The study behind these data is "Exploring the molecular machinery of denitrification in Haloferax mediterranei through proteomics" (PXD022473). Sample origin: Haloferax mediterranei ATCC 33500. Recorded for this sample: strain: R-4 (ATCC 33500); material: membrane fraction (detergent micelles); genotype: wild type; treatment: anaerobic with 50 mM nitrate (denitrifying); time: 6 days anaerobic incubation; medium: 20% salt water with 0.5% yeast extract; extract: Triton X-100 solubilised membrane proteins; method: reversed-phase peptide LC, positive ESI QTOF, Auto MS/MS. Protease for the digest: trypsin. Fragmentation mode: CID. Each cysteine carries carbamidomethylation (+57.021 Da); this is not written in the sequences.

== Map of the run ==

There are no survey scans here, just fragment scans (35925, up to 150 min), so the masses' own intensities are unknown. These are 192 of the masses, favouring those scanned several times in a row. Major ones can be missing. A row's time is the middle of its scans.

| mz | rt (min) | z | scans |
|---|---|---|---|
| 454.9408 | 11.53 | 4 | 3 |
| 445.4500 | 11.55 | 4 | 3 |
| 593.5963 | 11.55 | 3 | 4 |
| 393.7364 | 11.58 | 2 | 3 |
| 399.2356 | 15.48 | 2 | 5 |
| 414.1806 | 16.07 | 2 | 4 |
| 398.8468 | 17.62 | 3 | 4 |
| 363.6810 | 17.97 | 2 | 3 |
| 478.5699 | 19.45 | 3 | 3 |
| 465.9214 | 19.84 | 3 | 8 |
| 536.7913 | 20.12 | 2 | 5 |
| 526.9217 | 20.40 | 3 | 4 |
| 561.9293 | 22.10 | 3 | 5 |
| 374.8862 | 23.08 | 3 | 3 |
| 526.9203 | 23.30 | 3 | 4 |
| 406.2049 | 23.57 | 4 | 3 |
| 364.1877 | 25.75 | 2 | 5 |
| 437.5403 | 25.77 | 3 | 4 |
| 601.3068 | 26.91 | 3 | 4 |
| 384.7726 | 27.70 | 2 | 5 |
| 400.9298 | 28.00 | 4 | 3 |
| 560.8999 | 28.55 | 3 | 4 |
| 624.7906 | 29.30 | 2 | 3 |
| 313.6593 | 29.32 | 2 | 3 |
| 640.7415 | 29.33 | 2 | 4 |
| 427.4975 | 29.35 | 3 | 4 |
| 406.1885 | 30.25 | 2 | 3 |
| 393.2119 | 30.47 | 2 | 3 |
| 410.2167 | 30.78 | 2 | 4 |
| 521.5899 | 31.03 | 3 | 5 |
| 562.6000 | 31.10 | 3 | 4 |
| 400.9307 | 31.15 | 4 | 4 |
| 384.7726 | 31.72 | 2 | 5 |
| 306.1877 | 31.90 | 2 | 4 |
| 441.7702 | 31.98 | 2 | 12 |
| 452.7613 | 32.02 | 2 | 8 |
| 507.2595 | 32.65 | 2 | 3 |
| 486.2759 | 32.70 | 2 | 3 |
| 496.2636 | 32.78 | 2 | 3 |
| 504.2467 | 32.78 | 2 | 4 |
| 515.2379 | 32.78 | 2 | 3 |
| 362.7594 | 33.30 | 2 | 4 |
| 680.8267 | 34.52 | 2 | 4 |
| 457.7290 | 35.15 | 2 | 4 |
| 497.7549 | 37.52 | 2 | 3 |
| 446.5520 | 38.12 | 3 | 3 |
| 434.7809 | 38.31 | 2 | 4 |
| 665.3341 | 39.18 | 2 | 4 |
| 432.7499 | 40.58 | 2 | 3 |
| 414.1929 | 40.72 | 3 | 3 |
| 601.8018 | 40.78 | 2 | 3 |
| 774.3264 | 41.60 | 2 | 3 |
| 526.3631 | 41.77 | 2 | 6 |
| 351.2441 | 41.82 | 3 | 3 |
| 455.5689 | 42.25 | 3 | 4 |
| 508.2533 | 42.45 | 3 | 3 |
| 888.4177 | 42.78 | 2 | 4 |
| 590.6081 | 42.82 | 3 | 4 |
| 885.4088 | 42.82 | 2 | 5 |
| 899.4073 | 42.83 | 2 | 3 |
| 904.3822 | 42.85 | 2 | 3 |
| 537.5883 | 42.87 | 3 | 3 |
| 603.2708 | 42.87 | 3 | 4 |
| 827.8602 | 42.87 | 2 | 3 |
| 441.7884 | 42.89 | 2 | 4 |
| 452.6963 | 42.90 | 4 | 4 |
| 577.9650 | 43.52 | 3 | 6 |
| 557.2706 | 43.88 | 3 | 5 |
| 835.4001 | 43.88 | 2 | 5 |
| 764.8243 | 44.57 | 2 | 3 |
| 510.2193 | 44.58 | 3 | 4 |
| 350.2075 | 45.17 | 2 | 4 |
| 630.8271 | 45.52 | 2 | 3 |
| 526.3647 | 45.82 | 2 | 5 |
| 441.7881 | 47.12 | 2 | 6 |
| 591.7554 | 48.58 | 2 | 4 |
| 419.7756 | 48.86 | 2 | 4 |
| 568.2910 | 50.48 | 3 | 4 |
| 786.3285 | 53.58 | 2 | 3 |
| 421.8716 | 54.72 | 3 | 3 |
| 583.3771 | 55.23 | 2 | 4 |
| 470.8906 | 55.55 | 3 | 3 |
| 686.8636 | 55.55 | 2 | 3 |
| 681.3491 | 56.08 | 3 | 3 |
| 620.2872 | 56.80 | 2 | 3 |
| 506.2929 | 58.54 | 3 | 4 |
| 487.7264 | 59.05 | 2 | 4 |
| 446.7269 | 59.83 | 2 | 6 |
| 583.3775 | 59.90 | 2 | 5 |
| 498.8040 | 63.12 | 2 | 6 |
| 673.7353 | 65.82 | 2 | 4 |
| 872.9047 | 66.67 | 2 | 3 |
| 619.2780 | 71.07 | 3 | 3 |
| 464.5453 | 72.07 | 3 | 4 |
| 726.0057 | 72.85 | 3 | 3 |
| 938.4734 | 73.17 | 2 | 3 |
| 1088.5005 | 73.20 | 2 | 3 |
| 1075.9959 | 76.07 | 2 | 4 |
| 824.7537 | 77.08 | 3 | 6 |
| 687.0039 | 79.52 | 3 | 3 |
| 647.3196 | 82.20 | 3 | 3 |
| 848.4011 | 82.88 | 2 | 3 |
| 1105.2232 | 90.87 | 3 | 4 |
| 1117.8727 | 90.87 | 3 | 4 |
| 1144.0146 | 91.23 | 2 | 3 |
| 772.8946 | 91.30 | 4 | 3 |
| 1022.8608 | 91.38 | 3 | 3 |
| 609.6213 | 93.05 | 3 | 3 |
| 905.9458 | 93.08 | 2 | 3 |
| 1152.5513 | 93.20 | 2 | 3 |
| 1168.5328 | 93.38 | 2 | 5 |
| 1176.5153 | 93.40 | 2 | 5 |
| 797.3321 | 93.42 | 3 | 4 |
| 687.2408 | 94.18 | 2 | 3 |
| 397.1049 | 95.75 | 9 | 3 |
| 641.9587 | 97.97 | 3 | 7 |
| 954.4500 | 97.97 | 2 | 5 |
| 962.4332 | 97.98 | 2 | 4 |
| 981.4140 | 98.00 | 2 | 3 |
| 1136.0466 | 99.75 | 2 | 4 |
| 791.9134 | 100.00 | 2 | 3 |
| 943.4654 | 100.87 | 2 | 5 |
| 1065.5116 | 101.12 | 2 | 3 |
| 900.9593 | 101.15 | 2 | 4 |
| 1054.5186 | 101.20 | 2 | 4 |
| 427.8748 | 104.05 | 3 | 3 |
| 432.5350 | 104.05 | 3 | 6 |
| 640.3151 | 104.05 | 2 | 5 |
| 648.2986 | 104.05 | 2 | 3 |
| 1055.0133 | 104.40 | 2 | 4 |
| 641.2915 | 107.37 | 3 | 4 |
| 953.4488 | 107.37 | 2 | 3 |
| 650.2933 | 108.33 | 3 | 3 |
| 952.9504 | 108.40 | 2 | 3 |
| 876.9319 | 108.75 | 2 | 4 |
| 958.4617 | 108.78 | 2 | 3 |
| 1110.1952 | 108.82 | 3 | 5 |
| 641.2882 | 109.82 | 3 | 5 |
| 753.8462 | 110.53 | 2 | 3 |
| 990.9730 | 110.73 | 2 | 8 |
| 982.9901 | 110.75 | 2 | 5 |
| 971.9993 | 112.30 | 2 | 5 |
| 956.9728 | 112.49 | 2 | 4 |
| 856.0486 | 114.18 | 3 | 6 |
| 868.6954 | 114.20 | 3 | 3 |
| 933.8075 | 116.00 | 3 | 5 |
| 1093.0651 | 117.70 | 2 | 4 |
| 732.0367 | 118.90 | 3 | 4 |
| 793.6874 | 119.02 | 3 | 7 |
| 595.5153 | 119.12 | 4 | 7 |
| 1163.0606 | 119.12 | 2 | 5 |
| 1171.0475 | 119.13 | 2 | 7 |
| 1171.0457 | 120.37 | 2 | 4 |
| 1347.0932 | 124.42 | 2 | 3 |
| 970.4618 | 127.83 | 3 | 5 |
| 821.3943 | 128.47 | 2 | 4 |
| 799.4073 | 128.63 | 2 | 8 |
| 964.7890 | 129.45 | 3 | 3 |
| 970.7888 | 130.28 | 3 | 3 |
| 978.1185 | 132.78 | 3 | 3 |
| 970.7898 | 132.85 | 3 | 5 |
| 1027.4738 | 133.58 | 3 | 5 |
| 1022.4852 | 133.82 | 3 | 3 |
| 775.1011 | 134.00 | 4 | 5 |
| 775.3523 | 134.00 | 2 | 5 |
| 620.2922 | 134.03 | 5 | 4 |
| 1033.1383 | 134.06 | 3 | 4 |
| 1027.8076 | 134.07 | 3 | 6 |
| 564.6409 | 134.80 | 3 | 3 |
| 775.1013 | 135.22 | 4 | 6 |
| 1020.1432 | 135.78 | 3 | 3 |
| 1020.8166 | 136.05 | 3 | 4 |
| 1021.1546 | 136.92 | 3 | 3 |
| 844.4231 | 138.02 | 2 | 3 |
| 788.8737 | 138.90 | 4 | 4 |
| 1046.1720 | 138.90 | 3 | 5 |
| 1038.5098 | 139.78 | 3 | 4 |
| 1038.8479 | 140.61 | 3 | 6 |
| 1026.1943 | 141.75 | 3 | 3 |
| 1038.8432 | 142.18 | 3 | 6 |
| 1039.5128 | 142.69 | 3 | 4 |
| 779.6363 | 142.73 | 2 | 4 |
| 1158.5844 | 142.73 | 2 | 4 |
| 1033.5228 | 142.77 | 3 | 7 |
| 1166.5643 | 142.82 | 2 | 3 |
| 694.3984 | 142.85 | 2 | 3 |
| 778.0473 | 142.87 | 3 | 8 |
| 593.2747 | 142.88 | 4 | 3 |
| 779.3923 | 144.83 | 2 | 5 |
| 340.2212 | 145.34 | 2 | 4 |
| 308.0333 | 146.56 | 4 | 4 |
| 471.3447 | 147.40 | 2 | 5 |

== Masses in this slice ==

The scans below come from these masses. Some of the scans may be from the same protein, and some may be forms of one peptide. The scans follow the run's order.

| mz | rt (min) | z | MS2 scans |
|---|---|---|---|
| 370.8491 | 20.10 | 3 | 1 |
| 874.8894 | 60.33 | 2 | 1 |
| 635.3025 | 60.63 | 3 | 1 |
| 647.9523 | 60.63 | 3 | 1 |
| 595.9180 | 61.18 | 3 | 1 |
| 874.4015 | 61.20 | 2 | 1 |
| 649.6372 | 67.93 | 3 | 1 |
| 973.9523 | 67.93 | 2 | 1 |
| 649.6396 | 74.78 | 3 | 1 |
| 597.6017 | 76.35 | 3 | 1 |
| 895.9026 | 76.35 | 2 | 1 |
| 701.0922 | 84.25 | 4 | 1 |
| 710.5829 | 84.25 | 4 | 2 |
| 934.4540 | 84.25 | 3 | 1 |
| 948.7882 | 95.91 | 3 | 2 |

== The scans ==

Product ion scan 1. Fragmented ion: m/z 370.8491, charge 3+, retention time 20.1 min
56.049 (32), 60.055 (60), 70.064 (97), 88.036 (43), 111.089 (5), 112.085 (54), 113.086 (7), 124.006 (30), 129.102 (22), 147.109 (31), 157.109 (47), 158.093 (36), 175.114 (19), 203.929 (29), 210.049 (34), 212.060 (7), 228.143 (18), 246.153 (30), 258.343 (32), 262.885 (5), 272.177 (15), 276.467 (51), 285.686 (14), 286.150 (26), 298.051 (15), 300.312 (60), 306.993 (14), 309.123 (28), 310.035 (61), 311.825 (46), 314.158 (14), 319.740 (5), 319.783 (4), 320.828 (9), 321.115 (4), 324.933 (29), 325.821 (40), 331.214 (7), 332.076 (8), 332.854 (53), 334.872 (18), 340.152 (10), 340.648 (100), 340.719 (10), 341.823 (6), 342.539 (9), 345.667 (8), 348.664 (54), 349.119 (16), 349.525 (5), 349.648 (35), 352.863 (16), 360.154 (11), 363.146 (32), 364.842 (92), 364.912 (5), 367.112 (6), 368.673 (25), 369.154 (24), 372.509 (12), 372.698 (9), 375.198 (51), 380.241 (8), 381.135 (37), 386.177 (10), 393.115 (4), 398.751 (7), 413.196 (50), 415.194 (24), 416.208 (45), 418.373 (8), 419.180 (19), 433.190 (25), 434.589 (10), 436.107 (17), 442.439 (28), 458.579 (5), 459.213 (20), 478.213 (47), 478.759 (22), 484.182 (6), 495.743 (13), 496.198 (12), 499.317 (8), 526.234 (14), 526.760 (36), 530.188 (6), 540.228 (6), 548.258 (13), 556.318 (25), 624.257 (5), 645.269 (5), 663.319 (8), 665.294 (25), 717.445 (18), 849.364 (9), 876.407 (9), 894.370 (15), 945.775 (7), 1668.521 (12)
Peaks accounted for: no assignments
Rank 1: not identified

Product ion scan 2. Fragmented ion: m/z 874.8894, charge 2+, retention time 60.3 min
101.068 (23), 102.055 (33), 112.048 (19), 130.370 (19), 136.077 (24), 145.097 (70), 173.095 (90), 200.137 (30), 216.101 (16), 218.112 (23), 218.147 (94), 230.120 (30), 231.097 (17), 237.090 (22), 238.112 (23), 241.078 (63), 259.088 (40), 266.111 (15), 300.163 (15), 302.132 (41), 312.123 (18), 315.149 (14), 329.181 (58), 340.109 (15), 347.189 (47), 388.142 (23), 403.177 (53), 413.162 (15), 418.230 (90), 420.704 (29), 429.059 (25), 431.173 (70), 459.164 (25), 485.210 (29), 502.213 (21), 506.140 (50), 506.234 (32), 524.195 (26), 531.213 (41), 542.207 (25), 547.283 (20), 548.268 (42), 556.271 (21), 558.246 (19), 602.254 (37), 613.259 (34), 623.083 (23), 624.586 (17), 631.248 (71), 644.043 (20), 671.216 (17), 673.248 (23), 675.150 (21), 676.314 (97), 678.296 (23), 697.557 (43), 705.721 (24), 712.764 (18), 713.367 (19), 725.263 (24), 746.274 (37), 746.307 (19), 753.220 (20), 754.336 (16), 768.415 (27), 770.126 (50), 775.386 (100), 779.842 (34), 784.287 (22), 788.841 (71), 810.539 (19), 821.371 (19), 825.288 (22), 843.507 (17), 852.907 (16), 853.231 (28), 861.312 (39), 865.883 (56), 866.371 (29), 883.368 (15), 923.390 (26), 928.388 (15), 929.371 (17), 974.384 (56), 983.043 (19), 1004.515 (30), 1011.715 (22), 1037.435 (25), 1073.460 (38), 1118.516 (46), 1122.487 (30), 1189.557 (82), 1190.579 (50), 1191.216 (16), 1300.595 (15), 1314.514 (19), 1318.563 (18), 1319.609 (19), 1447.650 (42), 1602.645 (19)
Peaks accounted for:
mz,ion
218.147,y2 +AK
347.189,y3 +E
418.230,y4 +A
547.283,y5 +E
676.314,y6 +E
775.386,y7 +V
1118.516,y10 +DDI
1189.557,y11 +A
1447.650,y13 +Q(deam)E
788.841,y14(2+) +E
173.095,b2 +TA
302.132,b3 +E
431.173,b4 +Q(deam)
631.248,b6 +EA
746.274,b7 +D
861.312,b8 +D
974.384,b9 +I
1073.460,b10 +V
1602.645,b15
200.137,y2-H2O
329.181,y3-H2O
1300.595,y12-H2O
779.842,y14-H2O(2+)
413.162,b4-H2O
542.207,b5-H2O
1314.514,b12-NH3
145.097,a2
865.883,precursor-H2O(2+)
866.371,precursor-NH3(2+)
102.055,imm E
Rank 1: TAEQ(deam)EADDIVEEAEAK
Probability: 99%
From: ATP synthase subunit H (atpH, I3R1C5)

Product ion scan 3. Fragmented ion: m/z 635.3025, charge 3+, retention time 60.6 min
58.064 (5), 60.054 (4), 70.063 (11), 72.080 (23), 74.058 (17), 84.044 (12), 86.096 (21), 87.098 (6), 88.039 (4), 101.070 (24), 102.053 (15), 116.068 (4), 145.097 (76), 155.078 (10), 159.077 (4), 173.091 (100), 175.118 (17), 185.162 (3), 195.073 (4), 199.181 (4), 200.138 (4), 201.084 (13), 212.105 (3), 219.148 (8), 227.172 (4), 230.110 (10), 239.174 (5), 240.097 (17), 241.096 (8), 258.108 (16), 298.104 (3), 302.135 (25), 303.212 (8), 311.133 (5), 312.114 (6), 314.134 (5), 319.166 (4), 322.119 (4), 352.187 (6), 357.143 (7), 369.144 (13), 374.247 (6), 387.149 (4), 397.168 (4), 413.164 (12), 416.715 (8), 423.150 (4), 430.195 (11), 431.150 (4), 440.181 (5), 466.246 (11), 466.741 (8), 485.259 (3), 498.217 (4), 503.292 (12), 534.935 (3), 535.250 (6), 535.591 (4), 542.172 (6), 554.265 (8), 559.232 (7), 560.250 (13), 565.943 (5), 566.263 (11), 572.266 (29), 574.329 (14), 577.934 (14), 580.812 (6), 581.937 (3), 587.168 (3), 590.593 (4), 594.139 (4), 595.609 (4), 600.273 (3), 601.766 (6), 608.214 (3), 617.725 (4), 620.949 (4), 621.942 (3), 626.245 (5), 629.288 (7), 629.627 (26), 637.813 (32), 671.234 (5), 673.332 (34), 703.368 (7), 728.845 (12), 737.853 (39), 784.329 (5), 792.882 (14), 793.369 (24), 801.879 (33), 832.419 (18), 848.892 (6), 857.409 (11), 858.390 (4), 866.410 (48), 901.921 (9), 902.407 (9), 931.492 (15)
Compared with scan 2, this peptide measures about 155.12 Da heavier. The peaks in common include that scan's b2 and b3. Shifted by that mass, divided by the ion's charge: scan 2's y14(2+) to 866.410 (y15(2+) here).
Peaks accounted for:
mz,ion
175.118,y1 +R
303.212,y2 +K
374.247,y3 +A
503.292,y4 +E
574.329,y5 +A
703.368,y6 +E
352.187,y6(2+)
832.419,y7 +E
416.715,y7(2+)
931.492,y8 +V
466.246,y8(2+)
637.813,y11(2+) +DDI
673.332,y12(2+) +A
737.853,y13(2+) +E
801.879,y14(2+) +Q
866.410,y15(2+) +E
577.934,y15(3+)
901.921,y16(2+) +A
173.091,b2 +TA
302.135,b3 +E
430.195,b4 +Q
559.232,b5 +E
728.845,y13-H2O(2+)
792.882,y14-H2O(2+)
793.369,y14-NH3(2+)
857.409,y15-H2O(2+)
155.078,b2-H2O
413.164,b4-NH3
145.097,a2
629.288,precursor-H2O(3+)
629.627,precursor-NH3(3+)
200.138,int AK
201.084,int AE
240.097,int EQ-H2O
258.108,int EQ
387.149,int EQE
72.080,imm V
74.058,imm T
84.044,imm E-H2O
86.096,imm L/I
88.039,imm D
101.070,imm Q
102.053,imm E
Rank 1: TAEQEADDIVEEAEAKR
Probability: 99%
From: ATP synthase subunit H (atpH, I3R1C5)

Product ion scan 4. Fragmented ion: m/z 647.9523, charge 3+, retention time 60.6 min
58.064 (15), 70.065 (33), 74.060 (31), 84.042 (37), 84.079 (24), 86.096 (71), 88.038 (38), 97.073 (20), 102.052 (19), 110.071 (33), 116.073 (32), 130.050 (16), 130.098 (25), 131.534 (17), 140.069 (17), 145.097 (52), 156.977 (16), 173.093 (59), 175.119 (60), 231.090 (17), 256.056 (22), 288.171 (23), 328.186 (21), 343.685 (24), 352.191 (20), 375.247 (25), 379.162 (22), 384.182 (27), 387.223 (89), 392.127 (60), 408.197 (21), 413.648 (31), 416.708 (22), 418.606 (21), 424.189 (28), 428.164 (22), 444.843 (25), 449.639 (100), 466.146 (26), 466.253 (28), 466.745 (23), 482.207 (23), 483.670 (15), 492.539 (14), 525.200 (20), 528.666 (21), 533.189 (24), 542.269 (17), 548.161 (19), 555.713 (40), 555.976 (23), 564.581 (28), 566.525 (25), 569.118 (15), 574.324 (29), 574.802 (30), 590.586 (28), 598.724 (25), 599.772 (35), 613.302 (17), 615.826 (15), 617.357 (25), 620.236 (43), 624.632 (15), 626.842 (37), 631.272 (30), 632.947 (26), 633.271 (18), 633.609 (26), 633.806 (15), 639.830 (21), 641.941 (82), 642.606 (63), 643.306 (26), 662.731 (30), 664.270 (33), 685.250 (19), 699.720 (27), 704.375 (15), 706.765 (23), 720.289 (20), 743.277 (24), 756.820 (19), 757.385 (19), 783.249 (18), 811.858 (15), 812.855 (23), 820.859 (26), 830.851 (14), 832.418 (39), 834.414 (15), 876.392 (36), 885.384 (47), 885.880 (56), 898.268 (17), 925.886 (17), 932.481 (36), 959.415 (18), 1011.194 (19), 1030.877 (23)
Against scan 3, this peptide measures about 37.95 Da heavier. The peaks in common include scan 3's b2, y1, y5, y6(2+), y7, y7(2+) and y8(2+). Shifted by that mass, divided by the ion's charge: scan 3's y13(2+) to 756.820, y14(2+) to 820.859, y15(2+) to 885.384, y15(3+) to 590.586.
Peaks accounted for:
mz,ion
175.119,y1 +R
574.324,y5
352.191,y6(2+) +E
832.418,y7 +E
416.708,y7(2+)
466.253,y8(2+) +V
756.820,y13(2+)
820.859,y14(2+) +Q
885.384,y15(2+) +E
590.586,y15(3+)
173.093,b2 +TA
783.249,b7
898.268,b8 +D
408.197,y7-NH3(2+)
811.858,y14-H2O(2+)
74.060,a1
145.097,a2
641.941,precursor-H2O(3+)
328.186,int DIV
84.079,imm K-NH3
86.096,imm L/I
88.038,imm D
885.880,y15(2+) 13C
Rank 1: TAEQEADDIVEEAEAKR with a calcium ion in place of two protons (+37.947 Da) (unlocalised)
Probability: 90%
From: ATP synthase subunit H (atpH, I3R1C5)

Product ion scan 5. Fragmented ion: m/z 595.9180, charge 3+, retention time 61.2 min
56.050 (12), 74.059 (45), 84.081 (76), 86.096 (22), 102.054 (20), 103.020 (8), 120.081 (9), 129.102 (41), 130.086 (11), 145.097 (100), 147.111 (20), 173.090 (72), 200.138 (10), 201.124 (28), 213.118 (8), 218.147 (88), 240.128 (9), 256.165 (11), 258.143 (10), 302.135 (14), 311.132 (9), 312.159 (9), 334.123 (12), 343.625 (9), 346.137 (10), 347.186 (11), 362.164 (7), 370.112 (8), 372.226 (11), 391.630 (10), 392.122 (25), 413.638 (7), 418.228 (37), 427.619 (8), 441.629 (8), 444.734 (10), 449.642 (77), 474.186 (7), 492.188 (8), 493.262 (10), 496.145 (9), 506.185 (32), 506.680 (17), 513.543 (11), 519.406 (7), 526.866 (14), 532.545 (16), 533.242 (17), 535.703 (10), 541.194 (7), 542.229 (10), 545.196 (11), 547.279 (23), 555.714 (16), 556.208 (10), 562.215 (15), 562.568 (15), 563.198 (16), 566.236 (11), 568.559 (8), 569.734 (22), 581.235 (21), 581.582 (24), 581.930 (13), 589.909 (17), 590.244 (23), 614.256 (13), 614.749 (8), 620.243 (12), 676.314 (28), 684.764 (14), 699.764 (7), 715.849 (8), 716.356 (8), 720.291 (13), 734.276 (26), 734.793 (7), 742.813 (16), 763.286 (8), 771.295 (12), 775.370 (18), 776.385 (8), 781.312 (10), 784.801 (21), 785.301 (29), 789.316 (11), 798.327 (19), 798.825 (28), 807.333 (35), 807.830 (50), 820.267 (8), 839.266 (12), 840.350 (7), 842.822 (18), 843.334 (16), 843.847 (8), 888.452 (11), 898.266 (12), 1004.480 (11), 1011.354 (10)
Against scan 4, this peptide measures about 156.10 Da lighter. Shared peaks include scan 4's b2 and b8. Shifted by that mass, divided by the ion's charge: scan 4's y5 to 418.228 (y4 here), y7 to 676.314 (y6 here), y14(2+) to 742.813 (y13(2+) here), y15(2+) to 807.333 (y14(2+) here).
Peaks accounted for:
mz,ion
147.111,y1 +K
74.059,y1(2+)
218.147,y2 +A
347.186,y3 +E
418.228,y4 +A
547.279,y5 +E
676.314,y6 +E
775.370,y7 +V
888.452,y8 +I
444.734,y8(2+)
614.256,y11(2+) +AD(ca)D
742.813,y13(2+) +QE
807.333,y14(2+) +E
173.090,b2 +TA
302.135,b3 +E
898.266,b8
1011.354,b9 +I
129.102,y1-H2O
130.086,y1-NH3
200.138,y2-H2O
201.124,y2-NH3
569.734,y10-H2O(2+)
734.276,y13-NH3(2+)
798.327,y14-H2O(2+)
798.825,y14-NH3(2+)
145.097,a2
589.909,precursor-H2O(3+)
590.244,precursor-NH3(3+)
84.081,imm K-NH3
86.096,imm L/I
102.054,imm E
807.830,y14(2+) 13C
Rank 1: TAEQEADDIVEEAEAK with a calcium ion in place of two protons (+37.947 Da); the site is not settled
Probability: 90%
From: ATP synthase subunit H (atpH, I3R1C5)

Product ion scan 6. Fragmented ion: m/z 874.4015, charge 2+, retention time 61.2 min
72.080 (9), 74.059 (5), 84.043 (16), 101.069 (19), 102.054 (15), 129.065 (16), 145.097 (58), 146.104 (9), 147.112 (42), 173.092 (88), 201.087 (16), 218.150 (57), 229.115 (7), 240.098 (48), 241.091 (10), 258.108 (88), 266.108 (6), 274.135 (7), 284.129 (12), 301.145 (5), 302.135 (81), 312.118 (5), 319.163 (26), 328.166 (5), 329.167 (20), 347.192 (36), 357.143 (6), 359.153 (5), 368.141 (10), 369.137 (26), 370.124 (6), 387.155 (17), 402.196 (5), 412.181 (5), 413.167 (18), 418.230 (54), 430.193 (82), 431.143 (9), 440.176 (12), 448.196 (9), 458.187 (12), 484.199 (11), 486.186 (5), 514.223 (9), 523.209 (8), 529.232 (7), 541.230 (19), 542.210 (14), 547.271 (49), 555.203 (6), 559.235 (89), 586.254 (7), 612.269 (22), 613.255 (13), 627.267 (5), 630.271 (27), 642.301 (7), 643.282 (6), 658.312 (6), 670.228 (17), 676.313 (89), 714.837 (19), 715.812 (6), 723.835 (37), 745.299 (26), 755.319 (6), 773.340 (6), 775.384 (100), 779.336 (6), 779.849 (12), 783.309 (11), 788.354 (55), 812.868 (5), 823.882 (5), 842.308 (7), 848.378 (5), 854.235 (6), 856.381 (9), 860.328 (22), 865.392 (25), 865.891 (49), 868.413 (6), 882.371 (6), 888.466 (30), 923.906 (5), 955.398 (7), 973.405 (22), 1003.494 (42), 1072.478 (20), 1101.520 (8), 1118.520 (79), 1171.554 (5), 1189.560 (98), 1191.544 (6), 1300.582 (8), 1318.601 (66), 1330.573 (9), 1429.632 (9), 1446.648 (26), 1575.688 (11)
Relative to scan 2, the neutral mass is about 0.98 Da lighter. Recurring here: that scan's y2, y3, y4, y5, y6, y7, y10 and y11. Moved by the same mass: scan 2's b4 to 430.193, b6 to 630.271, b7 to 745.299, b8 to 860.328, b9 to 973.405.
Peaks accounted for:
mz,ion
147.112,y1 +K
218.150,y2 +A
347.192,y3 +E
418.230,y4 +A
547.271,y5 +E
676.313,y6 +E
775.384,y7 +V
888.466,y8 +I
1003.494,y9 +D
1118.520,y10 +D
1189.560,y11 +A
1318.601,y12 +E
1446.648,y13 +Q
723.835,y13(2+)
1575.688,y14 +E
788.354,y14(2+)
173.092,b2 +TA
302.135,b3 +E
430.193,b4 +Q
559.235,b5 +E
630.271,b6 +A
745.299,b7 +D
860.328,b8 +D
973.405,b9 +I
1072.478,b10 +V
1330.573,b12 +EE
1171.554,y11-H2O
1300.582,y12-H2O
1429.632,y13-NH3
412.181,b4-H2O
413.167,b4-NH3
541.230,b5-H2O
542.210,b5-NH3
842.308,b8-H2O
955.398,b9-H2O
74.059,a1
145.097,a2
402.196,a4
865.392,precursor-H2O(2+)
865.891,precursor-NH3(2+)
201.087,int AE
240.098,int EQ-H2O
258.108,int EQ
431.143,int EADD
458.187,int AEQE
72.080,imm V
84.043,imm E-H2O
102.054,imm E
Rank 1: TAEQEADDIVEEAEAK
Probability: 99%
From: ATP synthase subunit H (atpH, I3R1C5)

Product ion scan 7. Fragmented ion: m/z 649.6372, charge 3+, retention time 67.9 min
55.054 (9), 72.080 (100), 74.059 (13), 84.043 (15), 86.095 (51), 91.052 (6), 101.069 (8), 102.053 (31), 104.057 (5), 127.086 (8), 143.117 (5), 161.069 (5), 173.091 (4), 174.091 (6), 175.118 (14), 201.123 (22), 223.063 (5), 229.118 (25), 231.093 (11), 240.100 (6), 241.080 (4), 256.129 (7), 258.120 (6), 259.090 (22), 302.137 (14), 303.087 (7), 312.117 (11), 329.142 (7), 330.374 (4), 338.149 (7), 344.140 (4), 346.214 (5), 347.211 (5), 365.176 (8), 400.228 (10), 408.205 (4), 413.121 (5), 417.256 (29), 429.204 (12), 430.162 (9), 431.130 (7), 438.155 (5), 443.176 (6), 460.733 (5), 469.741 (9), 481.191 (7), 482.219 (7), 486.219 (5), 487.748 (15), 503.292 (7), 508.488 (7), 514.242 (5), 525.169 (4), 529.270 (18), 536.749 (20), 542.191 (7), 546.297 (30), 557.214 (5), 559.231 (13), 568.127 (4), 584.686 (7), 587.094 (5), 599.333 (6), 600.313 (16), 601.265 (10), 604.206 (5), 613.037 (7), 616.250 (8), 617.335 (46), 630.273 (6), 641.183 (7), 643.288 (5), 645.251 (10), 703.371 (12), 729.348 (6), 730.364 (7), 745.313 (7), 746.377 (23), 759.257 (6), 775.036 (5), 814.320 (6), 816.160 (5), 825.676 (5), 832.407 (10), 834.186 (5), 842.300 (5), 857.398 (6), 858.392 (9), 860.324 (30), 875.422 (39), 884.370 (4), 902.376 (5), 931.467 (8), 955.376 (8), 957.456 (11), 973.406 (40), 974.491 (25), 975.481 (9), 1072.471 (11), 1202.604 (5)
Relative to scan 3, the neutral mass is about 43.00 Da heavier. The peaks in common include that scan's b2, b3, b5 and y1. Shifted by that mass: that scan's y2 to 346.214, y3 to 417.256, y4 to 546.297, y5 to 617.335, y6 to 746.377.
Peaks accounted for:
mz,ion
175.118,y1 +R
346.214,y2 +K(carb)
417.256,y3 +A
546.297,y4 +E
617.335,y5 +A
746.377,y6 +E
875.422,y7 +E
974.491,y8 +V
487.748,y8(2+)
1202.604,y10 +DI
173.091,b2 +TA
302.137,b3 +E
559.231,b5 +QE
630.273,b6 +A
860.324,b8 +DD
973.406,b9 +I
1072.471,b10 +V
400.228,y3-NH3
529.270,y4-NH3
599.333,y5-H2O
600.313,y5-NH3
729.348,y6-NH3
365.176,y6-NH3(2+)
857.398,y7-H2O
858.392,y7-NH3
429.204,y7-H2O(2+)
957.456,y8-NH3
842.300,b8-H2O
74.059,a1
201.123,int DI-CO
229.118,int DI
241.080,int EE-H2O
259.090,int EE
72.080,imm V
84.043,imm E-H2O
86.095,imm L/I
101.069,imm Q
Rank 1: TAEQEADDIVEEAEAK(carb)R
Probability: 90%
From: ATP synthase subunit H (atpH, I3R1C5)

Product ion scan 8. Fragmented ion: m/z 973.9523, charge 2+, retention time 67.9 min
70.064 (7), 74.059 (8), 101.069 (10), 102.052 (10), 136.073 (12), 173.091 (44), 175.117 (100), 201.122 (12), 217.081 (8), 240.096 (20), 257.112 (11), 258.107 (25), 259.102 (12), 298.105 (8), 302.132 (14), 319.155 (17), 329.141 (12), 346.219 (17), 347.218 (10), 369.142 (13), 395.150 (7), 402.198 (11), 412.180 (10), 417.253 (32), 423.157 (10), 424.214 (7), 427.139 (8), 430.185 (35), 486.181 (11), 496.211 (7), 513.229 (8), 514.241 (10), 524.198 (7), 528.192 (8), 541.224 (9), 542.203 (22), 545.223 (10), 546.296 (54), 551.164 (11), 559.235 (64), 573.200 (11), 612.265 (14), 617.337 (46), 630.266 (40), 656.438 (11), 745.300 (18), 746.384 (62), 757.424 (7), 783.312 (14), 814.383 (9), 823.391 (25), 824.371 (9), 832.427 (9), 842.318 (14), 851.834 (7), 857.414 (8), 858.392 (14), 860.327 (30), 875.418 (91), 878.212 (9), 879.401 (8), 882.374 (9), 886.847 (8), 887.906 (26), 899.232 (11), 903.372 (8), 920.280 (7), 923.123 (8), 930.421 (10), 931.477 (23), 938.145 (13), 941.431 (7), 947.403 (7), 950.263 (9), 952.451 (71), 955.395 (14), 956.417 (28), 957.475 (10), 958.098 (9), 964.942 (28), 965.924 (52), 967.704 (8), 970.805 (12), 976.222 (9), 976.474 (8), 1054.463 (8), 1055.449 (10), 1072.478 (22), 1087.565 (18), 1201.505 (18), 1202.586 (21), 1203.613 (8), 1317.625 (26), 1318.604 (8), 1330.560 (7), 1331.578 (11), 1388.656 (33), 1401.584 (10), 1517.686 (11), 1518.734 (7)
The same neutral mass as scan 7, in a different charge state and at about the same time. The peaks in common include scan 7's y1, y2, y3, y4, y5, y6, y7 and y10.
Peaks accounted for:
mz,ion
175.117,y1 +R
346.219,y2 +K(carb)
417.253,y3 +A
546.296,y4 +E
617.337,y5 +A
746.384,y6 +E
875.418,y7 +E
1087.565,y9 +IV
1202.586,y10 +D
1317.625,y11 +D
1388.656,y12 +A
1517.686,y13 +E
823.391,y14(2+) +Q
887.906,y15(2+) +E
173.091,b2 +TA
302.132,b3 +E
430.185,b4 +Q
559.235,b5 +E
630.266,b6 +A
745.300,b7 +D
860.327,b8 +D
1072.478,b10 +IV
1201.505,b11 +E
1330.560,b12 +E
1401.584,b13 +A
857.414,y7-H2O
858.392,y7-NH3
957.475,y8-NH3
814.383,y14-H2O(2+)
879.401,y15-NH3(2+)
412.180,b4-H2O
541.224,b5-H2O
542.203,b5-NH3
612.265,b6-H2O
842.318,b8-H2O
955.395,b9-H2O
1054.463,b10-H2O
1055.449,b10-NH3
74.059,a1
402.198,a4
964.942,precursor-H2O(2+)
240.096,int EQ-H2O
258.107,int EQ
329.141,int AEQ
101.069,imm Q
Rank 1: TAEQEADDIVEEAEAK(carb)R
Probability: 85%
Not ruled out: something unlisted (prob. 15%)
From: ATP synthase subunit H (atpH, I3R1C5)

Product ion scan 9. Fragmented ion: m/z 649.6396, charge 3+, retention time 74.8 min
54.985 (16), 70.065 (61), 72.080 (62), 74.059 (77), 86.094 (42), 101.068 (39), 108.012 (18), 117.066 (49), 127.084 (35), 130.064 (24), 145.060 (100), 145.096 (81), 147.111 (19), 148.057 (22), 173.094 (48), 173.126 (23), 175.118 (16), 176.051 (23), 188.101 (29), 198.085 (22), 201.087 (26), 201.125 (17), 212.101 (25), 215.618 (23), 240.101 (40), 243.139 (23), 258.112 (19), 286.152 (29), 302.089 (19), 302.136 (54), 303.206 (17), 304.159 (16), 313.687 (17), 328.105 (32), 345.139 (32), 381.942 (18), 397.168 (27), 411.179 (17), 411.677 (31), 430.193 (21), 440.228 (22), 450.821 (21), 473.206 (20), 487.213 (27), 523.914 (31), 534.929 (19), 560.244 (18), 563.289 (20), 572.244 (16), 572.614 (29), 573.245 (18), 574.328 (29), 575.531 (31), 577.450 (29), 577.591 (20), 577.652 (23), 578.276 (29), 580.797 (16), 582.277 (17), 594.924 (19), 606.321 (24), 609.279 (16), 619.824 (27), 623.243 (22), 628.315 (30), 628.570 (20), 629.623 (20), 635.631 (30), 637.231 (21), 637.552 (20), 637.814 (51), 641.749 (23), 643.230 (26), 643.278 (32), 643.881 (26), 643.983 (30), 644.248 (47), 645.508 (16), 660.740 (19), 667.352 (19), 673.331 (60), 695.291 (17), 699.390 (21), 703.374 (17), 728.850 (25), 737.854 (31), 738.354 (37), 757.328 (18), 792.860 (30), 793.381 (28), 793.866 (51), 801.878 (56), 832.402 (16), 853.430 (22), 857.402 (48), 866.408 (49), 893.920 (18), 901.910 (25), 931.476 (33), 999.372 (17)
Relative to scan 3, this peptide measures about 43.01 Da heavier. Shared peaks include that scan's y7, y8, y11(2+), y12(2+), y13(2+), y14(2+), y15(2+) and y16(2+). Moved by the same mass: that scan's b3 to 345.139, b4 to 473.206.
Peaks accounted for:
mz,ion
175.118,y1 +R
574.328,y5
703.374,y6 +E
832.402,y7 +E
931.476,y8 +V
637.814,y11(2+) +DDI
673.331,y12(2+) +A
737.854,y13(2+) +E
801.878,y14(2+) +Q
866.408,y15(2+) +E
901.910,y16(2+) +A
145.060,b1 +(carb)-T
345.139,b3 +AE
473.206,b4 +Q
728.850,y13-H2O(2+)
793.381,y14-NH3(2+)
857.402,y15-H2O(2+)
198.085,b2-H2O
999.372,b9-NH3
117.066,a1
188.101,a2
72.080,imm V
74.059,imm T
86.094,imm L/I
738.354,y13(2+) 13C
Rank 1: (carb)-TAEQEADDIVEEAEAKR
Probability: 90%
From: ATP synthase subunit H (atpH, I3R1C5)

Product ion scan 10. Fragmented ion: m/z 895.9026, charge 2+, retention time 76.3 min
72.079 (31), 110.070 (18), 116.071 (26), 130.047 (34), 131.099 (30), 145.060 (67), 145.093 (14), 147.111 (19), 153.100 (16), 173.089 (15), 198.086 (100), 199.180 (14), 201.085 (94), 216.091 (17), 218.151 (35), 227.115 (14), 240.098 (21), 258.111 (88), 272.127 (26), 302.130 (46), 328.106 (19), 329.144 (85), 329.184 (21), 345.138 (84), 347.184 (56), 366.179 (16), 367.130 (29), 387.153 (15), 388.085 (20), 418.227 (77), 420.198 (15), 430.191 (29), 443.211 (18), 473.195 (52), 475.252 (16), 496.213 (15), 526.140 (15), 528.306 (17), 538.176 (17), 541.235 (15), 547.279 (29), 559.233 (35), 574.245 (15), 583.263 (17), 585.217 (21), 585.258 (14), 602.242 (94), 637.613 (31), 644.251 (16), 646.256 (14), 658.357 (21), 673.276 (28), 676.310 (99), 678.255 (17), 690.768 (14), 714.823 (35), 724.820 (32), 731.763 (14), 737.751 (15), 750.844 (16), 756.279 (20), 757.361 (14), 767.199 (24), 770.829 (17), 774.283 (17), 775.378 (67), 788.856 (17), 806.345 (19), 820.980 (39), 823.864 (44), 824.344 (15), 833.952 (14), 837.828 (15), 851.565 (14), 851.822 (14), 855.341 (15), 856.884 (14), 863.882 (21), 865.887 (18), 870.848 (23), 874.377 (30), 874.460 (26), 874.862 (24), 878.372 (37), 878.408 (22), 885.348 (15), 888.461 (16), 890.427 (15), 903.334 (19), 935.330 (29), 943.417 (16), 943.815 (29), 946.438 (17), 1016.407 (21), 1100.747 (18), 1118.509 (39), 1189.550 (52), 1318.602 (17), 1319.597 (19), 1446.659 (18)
Against scan 6, this peptide measures about 43.00 Da heavier. Recurring here: scan 6's y5, y6, y7, y8, y10, y11, y12 and y13. Moved by the same mass: scan 6's b3 to 345.138, b4 to 473.195, b5 to 602.242, b6 to 673.276, b8 to 903.334.
Peaks accounted for:
mz,ion
147.111,y1 +K
218.151,y2 +A
347.184,y3 +E
418.227,y4 +A
547.279,y5 +E
676.310,y6 +E
775.378,y7 +V
888.461,y8 +I
1118.509,y10 +DD
1189.550,y11 +A
1318.602,y12 +E
1446.659,y13 +Q
823.864,y15(2+) +AE
145.060,b1 +(carb)-T
345.138,b3 +AE
473.195,b4 +Q
602.242,b5 +E
673.276,b6 +A
903.334,b8 +DD
1016.407,b9 +I
329.184,y3-H2O
757.361,y7-H2O
714.823,y13-H2O(2+)
198.086,b2-H2O
585.217,b5-NH3
574.245,a5
329.144,int AEQ
443.211,int DDIV
72.079,imm V
1319.597,y12 13C
Rank 1: (carb)-TAEQEADDIVEEAEAK
Probability: 90%
From: ATP synthase subunit H (atpH, I3R1C5)

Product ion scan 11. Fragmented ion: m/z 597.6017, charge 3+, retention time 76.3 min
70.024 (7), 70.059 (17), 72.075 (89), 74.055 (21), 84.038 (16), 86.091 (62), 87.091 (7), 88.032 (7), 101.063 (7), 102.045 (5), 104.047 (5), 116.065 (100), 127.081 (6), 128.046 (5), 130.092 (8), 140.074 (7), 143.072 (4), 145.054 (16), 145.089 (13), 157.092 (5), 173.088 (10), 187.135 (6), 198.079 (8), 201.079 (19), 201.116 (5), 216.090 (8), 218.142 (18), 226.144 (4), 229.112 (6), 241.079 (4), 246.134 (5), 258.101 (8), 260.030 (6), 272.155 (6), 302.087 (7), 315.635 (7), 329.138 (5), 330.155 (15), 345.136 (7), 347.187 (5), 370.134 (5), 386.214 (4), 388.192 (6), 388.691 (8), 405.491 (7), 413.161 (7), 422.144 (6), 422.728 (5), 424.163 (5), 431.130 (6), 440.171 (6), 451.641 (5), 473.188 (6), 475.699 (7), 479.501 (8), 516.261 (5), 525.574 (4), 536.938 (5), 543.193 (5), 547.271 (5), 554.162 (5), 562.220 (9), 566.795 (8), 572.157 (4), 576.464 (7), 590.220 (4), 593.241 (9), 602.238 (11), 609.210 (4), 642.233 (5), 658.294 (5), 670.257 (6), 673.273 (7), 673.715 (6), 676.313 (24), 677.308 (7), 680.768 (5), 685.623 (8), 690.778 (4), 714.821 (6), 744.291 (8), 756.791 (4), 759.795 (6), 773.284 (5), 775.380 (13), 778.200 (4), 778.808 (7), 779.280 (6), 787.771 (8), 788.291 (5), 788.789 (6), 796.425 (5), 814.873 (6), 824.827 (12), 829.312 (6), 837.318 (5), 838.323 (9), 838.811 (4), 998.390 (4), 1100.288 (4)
Peaks accounted for:
mz,ion
347.187,y3 +EAK
547.271,y5 +EA
676.313,y6 +E
775.380,y7 +V
388.192,y7(2+)
345.136,b3 +(carb)-TAE
473.188,b4 +Q
602.238,b5 +E
673.273,b6 +A
788.291,b7 +D
101.063,y2-NH3(2+)
658.294,y6-H2O
714.821,y13-H2O(2+)
814.873,y15-H2O(2+)
998.390,b9-H2O
Rank 1: (carb)-TAEQEADDIVEEAEAK
Probability: 35%
Not ruled out: something unlisted (prob. 65%)
From: ATP synthase subunit H (atpH, I3R1C5), if the peptide is right

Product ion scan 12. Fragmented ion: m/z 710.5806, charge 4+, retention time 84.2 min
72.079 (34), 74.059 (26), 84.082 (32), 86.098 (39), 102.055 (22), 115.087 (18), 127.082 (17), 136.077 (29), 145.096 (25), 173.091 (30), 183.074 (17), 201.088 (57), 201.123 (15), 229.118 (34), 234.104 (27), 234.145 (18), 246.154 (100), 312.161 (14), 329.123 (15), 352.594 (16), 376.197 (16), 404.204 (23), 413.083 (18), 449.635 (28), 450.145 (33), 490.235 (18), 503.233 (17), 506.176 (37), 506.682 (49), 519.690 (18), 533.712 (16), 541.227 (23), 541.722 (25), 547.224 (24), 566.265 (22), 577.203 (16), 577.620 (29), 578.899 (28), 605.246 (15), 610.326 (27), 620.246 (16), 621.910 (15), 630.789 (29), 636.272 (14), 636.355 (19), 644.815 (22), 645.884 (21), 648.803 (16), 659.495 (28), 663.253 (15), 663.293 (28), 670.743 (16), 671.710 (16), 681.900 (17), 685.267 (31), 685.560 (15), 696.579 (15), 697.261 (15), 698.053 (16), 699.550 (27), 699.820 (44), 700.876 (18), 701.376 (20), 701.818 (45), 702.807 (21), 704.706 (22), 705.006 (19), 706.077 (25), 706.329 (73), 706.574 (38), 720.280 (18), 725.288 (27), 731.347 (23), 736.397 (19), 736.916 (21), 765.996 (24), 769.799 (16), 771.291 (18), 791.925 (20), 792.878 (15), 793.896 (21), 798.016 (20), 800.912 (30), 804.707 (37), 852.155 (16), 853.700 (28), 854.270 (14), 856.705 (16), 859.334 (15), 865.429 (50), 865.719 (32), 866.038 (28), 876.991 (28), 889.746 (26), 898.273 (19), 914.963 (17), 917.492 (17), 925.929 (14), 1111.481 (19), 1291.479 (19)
Peaks accounted for:
mz,ion
246.154,y2 +AR
636.355,y11(2+)
700.876,y12(2+) +E
736.397,y13(2+) +A
800.912,y14(2+) +E
865.429,y15(2+) +E
914.963,y16(2+) +V
610.326,y16(3+)
889.746,y23(3+)
173.091,b2 +TA
898.273,b8
791.925,y14-H2O(2+)
74.059,a1
145.096,a2
706.077,precursor-H2O(4+)
706.329,precursor-NH3(4+)
72.079,imm V
86.098,imm L/I
102.055,imm E
701.376,y12(2+) 13C
706.574,precursor-NH3(4+) 13C
Rank 1: TAEQEADDIVEEAEAKREELVAEAR + a calcium ion in place of two protons (+37.947 Da) (site open)
Probability: 40%
Not ruled out: something unlisted (prob. 60%)
From: ATP synthase subunit H (atpH, I3R1C5), if the peptide is right

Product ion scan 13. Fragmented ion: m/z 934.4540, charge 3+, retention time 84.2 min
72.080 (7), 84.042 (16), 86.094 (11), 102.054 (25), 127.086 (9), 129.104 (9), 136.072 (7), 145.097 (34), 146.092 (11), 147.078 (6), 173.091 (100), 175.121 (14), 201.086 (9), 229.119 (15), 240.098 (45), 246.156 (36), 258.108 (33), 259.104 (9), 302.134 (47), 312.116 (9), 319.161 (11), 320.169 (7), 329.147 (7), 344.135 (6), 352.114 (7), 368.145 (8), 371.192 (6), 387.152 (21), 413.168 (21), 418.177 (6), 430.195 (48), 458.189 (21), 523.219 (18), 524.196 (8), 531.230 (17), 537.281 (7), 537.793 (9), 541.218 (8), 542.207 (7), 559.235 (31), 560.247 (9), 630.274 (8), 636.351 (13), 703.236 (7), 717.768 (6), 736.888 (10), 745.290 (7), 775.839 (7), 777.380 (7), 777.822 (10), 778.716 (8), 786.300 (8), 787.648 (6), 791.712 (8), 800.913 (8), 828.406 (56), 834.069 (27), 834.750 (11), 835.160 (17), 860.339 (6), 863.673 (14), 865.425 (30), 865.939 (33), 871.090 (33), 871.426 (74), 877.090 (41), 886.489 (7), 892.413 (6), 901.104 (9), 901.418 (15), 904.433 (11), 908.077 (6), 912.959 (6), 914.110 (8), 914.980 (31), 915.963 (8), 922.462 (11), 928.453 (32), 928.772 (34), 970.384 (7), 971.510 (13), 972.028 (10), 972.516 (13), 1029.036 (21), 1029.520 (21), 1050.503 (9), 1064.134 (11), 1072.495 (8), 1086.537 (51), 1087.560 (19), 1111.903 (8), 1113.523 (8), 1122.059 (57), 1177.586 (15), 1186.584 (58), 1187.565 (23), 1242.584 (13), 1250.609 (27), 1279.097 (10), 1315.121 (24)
Compared with scan 3, the neutral mass is about 897.45 Da heavier. Shared peaks include scan 3's b2, b3, b4, b5 and y1. Moved by the same mass, divided by the ion's charge: scan 3's y6(2+) to 800.913 (y14(2+) here), y7(2+) to 865.425 (y15(2+) here), y8(2+) to 914.980 (y16(2+) here), y11(2+) to 1086.537 (y19(2+) here), y12(2+) to 1122.059 (y20(2+) here).
Peaks accounted for:
mz,ion
175.121,y1 +R
246.156,y2 +A
636.351,y11(2+)
800.913,y14(2+) +EAE
865.425,y15(2+) +E
914.980,y16(2+) +V
971.510,y17(2+) +I
1029.036,y18(2+) +D
1086.537,y19(2+) +D
1122.059,y20(2+) +A
1186.584,y21(2+) +E
1250.609,y22(2+) +Q
1315.121,y23(2+) +E
877.090,y23(3+)
173.091,b2 +TA
302.134,b3 +E
430.195,b4 +Q
559.235,b5 +E
630.274,b6 +A
745.290,b7 +D
860.339,b8 +D
1072.495,b10 +IV
1177.586,y21-H2O(2+)
413.168,b4-NH3
541.218,b5-H2O
542.207,b5-NH3
145.097,a2
928.453,precursor-H2O(3+)
928.772,precursor-NH3(3+)
201.086,int AE
229.119,int DI
240.098,int EQ-H2O
258.108,int EQ
329.147,int AEQ
371.192,int VAEA
387.152,int EQE
458.189,int AEQE
72.080,imm V
86.094,imm L/I
102.054,imm E
Rank 1: TAEQEADDIVEEAEAKREELVAEAR
Probability: 99%
From: ATP synthase subunit H (atpH, I3R1C5)

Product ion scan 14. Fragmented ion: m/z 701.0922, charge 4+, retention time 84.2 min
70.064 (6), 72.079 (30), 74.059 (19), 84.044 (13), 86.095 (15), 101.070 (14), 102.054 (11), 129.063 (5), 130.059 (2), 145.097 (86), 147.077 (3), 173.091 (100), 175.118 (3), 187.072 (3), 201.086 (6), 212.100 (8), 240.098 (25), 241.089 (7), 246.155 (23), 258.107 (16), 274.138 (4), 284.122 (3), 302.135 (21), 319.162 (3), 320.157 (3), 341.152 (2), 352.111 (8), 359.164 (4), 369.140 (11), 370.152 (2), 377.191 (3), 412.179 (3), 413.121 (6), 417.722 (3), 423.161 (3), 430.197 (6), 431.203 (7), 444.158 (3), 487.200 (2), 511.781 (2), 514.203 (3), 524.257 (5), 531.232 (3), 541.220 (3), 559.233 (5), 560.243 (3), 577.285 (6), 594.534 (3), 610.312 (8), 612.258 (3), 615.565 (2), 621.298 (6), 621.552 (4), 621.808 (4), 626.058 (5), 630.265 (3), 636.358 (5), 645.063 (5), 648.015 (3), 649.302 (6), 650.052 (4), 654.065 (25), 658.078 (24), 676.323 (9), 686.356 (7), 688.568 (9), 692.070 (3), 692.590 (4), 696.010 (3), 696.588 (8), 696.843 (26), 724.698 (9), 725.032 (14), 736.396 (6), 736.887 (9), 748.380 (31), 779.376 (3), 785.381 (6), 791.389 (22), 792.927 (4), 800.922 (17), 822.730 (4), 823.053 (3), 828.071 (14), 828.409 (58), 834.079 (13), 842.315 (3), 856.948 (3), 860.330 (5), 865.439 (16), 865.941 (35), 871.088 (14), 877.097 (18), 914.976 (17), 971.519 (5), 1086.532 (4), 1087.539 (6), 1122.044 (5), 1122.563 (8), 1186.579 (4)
Same neutral mass as scan 13, at another charge and at about the same time. Recurring here: scan 13's y14(2+), y15(2+), y16(2+), y17(2+), y19(2+), y20(2+), y21(2+) and y23(3+).
Peaks accounted for:
mz,ion
175.118,y1 +R
246.155,y2 +A
636.358,y11(2+)
736.396,y13(2+) +AE
800.922,y14(2+) +E
865.439,y15(2+) +E
577.285,y15(3+)
914.976,y16(2+) +V
610.312,y16(3+)
971.519,y17(2+) +I
648.015,y17(3+)
686.356,y18(3+) +D
1086.532,y19(2+) +D
724.698,y19(3+)
1122.044,y20(2+) +A
748.380,y20(3+)
1186.579,y21(2+) +E
791.389,y21(3+)
834.079,y22(3+) +Q
877.097,y23(3+) +E
173.091,b2 +TA
302.135,b3 +E
430.197,b4 +Q
559.233,b5 +E
630.265,b6 +A
860.330,b8 +DD
284.122,b3-H2O
412.179,b4-H2O
541.220,b5-H2O
612.258,b6-H2O
842.315,b8-H2O
74.059,a1
145.097,a2
274.138,a3
696.588,precursor-H2O(4+)
696.843,precursor-NH3(4+)
187.072,int AD
201.086,int AE
240.098,int EQ-H2O
258.107,int EQ
72.079,imm V
84.044,imm E-H2O
86.095,imm L/I
101.070,imm Q
102.054,imm E
725.032,y19(3+) 13C
Rank 1: TAEQEADDIVEEAEAKREELVAEAR
Probability: 99%
From: ATP synthase subunit H (atpH, I3R1C5)

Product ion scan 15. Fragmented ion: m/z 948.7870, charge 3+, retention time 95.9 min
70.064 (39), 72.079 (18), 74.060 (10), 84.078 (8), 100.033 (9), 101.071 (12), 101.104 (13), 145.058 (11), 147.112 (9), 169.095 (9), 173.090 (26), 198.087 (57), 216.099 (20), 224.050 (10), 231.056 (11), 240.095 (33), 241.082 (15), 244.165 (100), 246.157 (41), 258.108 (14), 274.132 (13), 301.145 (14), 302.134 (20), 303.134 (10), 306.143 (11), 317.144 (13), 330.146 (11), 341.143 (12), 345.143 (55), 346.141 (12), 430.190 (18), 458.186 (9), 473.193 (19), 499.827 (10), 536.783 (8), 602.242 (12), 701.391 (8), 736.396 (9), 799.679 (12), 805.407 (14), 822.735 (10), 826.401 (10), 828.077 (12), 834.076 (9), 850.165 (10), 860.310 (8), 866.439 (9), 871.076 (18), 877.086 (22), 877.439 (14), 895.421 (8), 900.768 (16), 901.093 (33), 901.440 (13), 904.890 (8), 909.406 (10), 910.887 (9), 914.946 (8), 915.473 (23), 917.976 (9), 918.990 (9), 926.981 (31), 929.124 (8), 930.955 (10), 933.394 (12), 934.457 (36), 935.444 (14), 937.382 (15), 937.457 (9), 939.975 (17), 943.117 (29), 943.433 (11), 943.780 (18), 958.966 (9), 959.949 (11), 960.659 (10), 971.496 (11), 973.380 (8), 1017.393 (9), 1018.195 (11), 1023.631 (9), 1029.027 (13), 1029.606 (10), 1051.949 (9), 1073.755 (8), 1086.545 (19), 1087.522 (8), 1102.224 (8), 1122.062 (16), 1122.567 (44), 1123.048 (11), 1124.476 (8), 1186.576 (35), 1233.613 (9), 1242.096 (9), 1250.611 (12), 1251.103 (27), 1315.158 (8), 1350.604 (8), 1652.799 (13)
Peaks accounted for:
mz,ion
246.157,y2 +AR
536.783,y9(2+)
736.396,y13(2+)
1029.027,y18(2+)
1086.545,y19(2+) +D
1122.062,y20(2+) +A
1186.576,y21(2+) +E
1250.611,y22(2+) +Q
834.076,y22(3+)
877.086,y23(3+) +E
900.768,y24(3+) +A
216.099,b2 +(carb)-TA
345.143,b3 +E
473.193,b4 +Q
602.242,b5 +E
1242.096,y22-NH3(2+)
198.087,b2-H2O
317.144,a3
943.117,precursor-NH3(3+)
458.186,int AEQE
72.079,imm V
74.060,imm T
101.071,imm Q
1251.103,y22(2+) 13C
Rank 1: (carb)-TAEQEADDIVEEAEAKREELVAEAR
Probability: 40%
Not ruled out: something unlisted (prob. 60%)
From: ATP synthase subunit H (atpH, I3R1C5), if the peptide is right

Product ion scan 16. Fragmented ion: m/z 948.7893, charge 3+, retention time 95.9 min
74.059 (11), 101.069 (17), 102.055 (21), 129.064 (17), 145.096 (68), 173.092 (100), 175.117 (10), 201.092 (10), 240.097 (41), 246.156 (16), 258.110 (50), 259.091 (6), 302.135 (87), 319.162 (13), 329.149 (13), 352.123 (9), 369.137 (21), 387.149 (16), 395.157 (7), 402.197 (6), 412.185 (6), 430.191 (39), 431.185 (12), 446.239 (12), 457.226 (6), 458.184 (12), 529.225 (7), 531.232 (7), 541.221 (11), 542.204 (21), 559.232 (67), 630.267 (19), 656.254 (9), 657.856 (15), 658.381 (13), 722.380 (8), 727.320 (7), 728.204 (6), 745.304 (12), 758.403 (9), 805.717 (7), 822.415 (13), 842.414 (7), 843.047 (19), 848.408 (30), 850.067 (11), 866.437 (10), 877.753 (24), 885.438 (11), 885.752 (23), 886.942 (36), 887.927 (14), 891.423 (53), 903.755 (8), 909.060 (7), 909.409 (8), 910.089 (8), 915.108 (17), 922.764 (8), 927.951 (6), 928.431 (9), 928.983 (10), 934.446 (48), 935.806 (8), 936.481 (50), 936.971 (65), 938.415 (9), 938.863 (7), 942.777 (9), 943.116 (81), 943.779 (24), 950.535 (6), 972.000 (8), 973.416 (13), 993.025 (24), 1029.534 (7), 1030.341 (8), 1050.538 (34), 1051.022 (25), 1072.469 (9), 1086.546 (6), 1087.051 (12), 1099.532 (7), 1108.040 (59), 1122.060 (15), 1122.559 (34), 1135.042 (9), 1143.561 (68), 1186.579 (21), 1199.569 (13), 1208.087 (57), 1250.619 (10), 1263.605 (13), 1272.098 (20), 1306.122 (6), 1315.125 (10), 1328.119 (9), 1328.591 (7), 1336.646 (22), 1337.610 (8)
Relative to scan 13, this peptide measures about 43.01 Da heavier. Shared peaks include scan 13's b2, b3, b4, b5, b6, b7, y1 and y2. Moved by the same mass, divided by the ion's charge: that scan's y11(2+) to 657.856, y14(2+) to 822.415, y15(2+) to 886.942, y16(2+) to 936.481, y17(2+) to 993.025.
Peaks accounted for:
mz,ion
175.117,y1 +R
246.156,y2 +A
446.239,y4 +AE
658.381,y6 +LV
657.856,y11(2+)
722.380,y12(2+) +E
822.415,y14(2+) +EA
886.942,y15(2+) +E
936.481,y16(2+) +V
993.025,y17(2+) +I
1050.538,y18(2+) +D
1108.040,y19(2+) +D
1143.561,y20(2+) +A
1208.087,y21(2+) +E
1272.098,y22(2+) +Q
848.408,y22(3+)
1336.646,y23(2+) +E
891.423,y23(3+)
915.108,y24(3+) +A
173.092,b2 +TA
302.135,b3 +E
430.191,b4 +Q
559.232,b5 +E
630.267,b6 +A
745.304,b7 +D
973.416,b9 +DI
1072.469,b10 +V
927.951,y16-NH3(2+)
1099.532,y19-NH3(2+)
1135.042,y20-NH3(2+)
1199.569,y21-NH3(2+)
1263.605,y22-NH3(2+)
1328.119,y23-NH3(2+)
412.185,b4-H2O
541.221,b5-H2O
542.204,b5-NH3
74.059,a1
145.096,a2
402.197,a4
942.777,precursor-H2O(3+)
943.116,precursor-NH3(3+)
240.097,int EQ-H2O
258.110,int EQ
259.091,int EE
369.137,int EQE-H2O
387.149,int EQE
457.226,int DIVE
458.184,int AEQE
101.069,imm Q
102.055,imm E
Rank 1: TAEQEADDIVEEAEAK(carb)REELVAEAR
Probability: 80%
Not ruled out: something unlisted (prob. 20%)
From: ATP synthase subunit H (atpH, I3R1C5), if the peptide is right

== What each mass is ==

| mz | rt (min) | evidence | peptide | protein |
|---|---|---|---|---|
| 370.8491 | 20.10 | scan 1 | no label | - |
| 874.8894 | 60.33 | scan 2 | TAEQ(deam)EADDIVEEAEAK | atpH |
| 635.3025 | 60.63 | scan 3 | TAEQEADDIVEEAEAKR | atpH |
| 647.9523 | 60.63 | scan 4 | TAEQEADDIVEEAEAKR, carrying a calcium ion in place of two protons (+37.947 Da) at an undetermined site | atpH |
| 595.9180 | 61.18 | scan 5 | TAEQEADDIVEEAEAK plus a calcium ion in place of two protons (+37.947 Da), site not determined | atpH |
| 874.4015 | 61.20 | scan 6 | TAEQEADDIVEEAEAK | atpH |
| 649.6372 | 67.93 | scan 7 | TAEQEADDIVEEAEAK(carb)R | atpH |
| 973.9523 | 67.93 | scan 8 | TAEQEADDIVEEAEAK(carb)R | atpH |
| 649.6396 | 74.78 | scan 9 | (carb)-TAEQEADDIVEEAEAKR | atpH |
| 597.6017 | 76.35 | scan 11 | (carb)-TAEQEADDIVEEAEAK (only a guess) | atpH, if the peptide is right |
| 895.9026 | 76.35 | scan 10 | (carb)-TAEQEADDIVEEAEAK | atpH |
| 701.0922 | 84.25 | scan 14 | TAEQEADDIVEEAEAKREELVAEAR | atpH |
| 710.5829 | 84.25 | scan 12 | TAEQEADDIVEEAEAKREELVAEAR, carrying a calcium ion in place of two protons (+37.947 Da) at an undetermined site (only a guess) | atpH, if the peptide is right |
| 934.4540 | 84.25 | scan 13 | TAEQEADDIVEEAEAKREELVAEAR | atpH |
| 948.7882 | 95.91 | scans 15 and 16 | TAEQEADDIVEEAEAK(carb)REELVAEAR (uncertain) | atpH, if the peptide is right |

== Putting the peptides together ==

- Scans 2, 3, 4, 5, 6, 7, 8, 9, 10, 13 and 14: 3 peptides of ATP synthase subunit H (atpH, I3R1C5). These scans cover residues 12-36 of its 110 residues. Scans 11, 12, 15 and 16 may belong here too.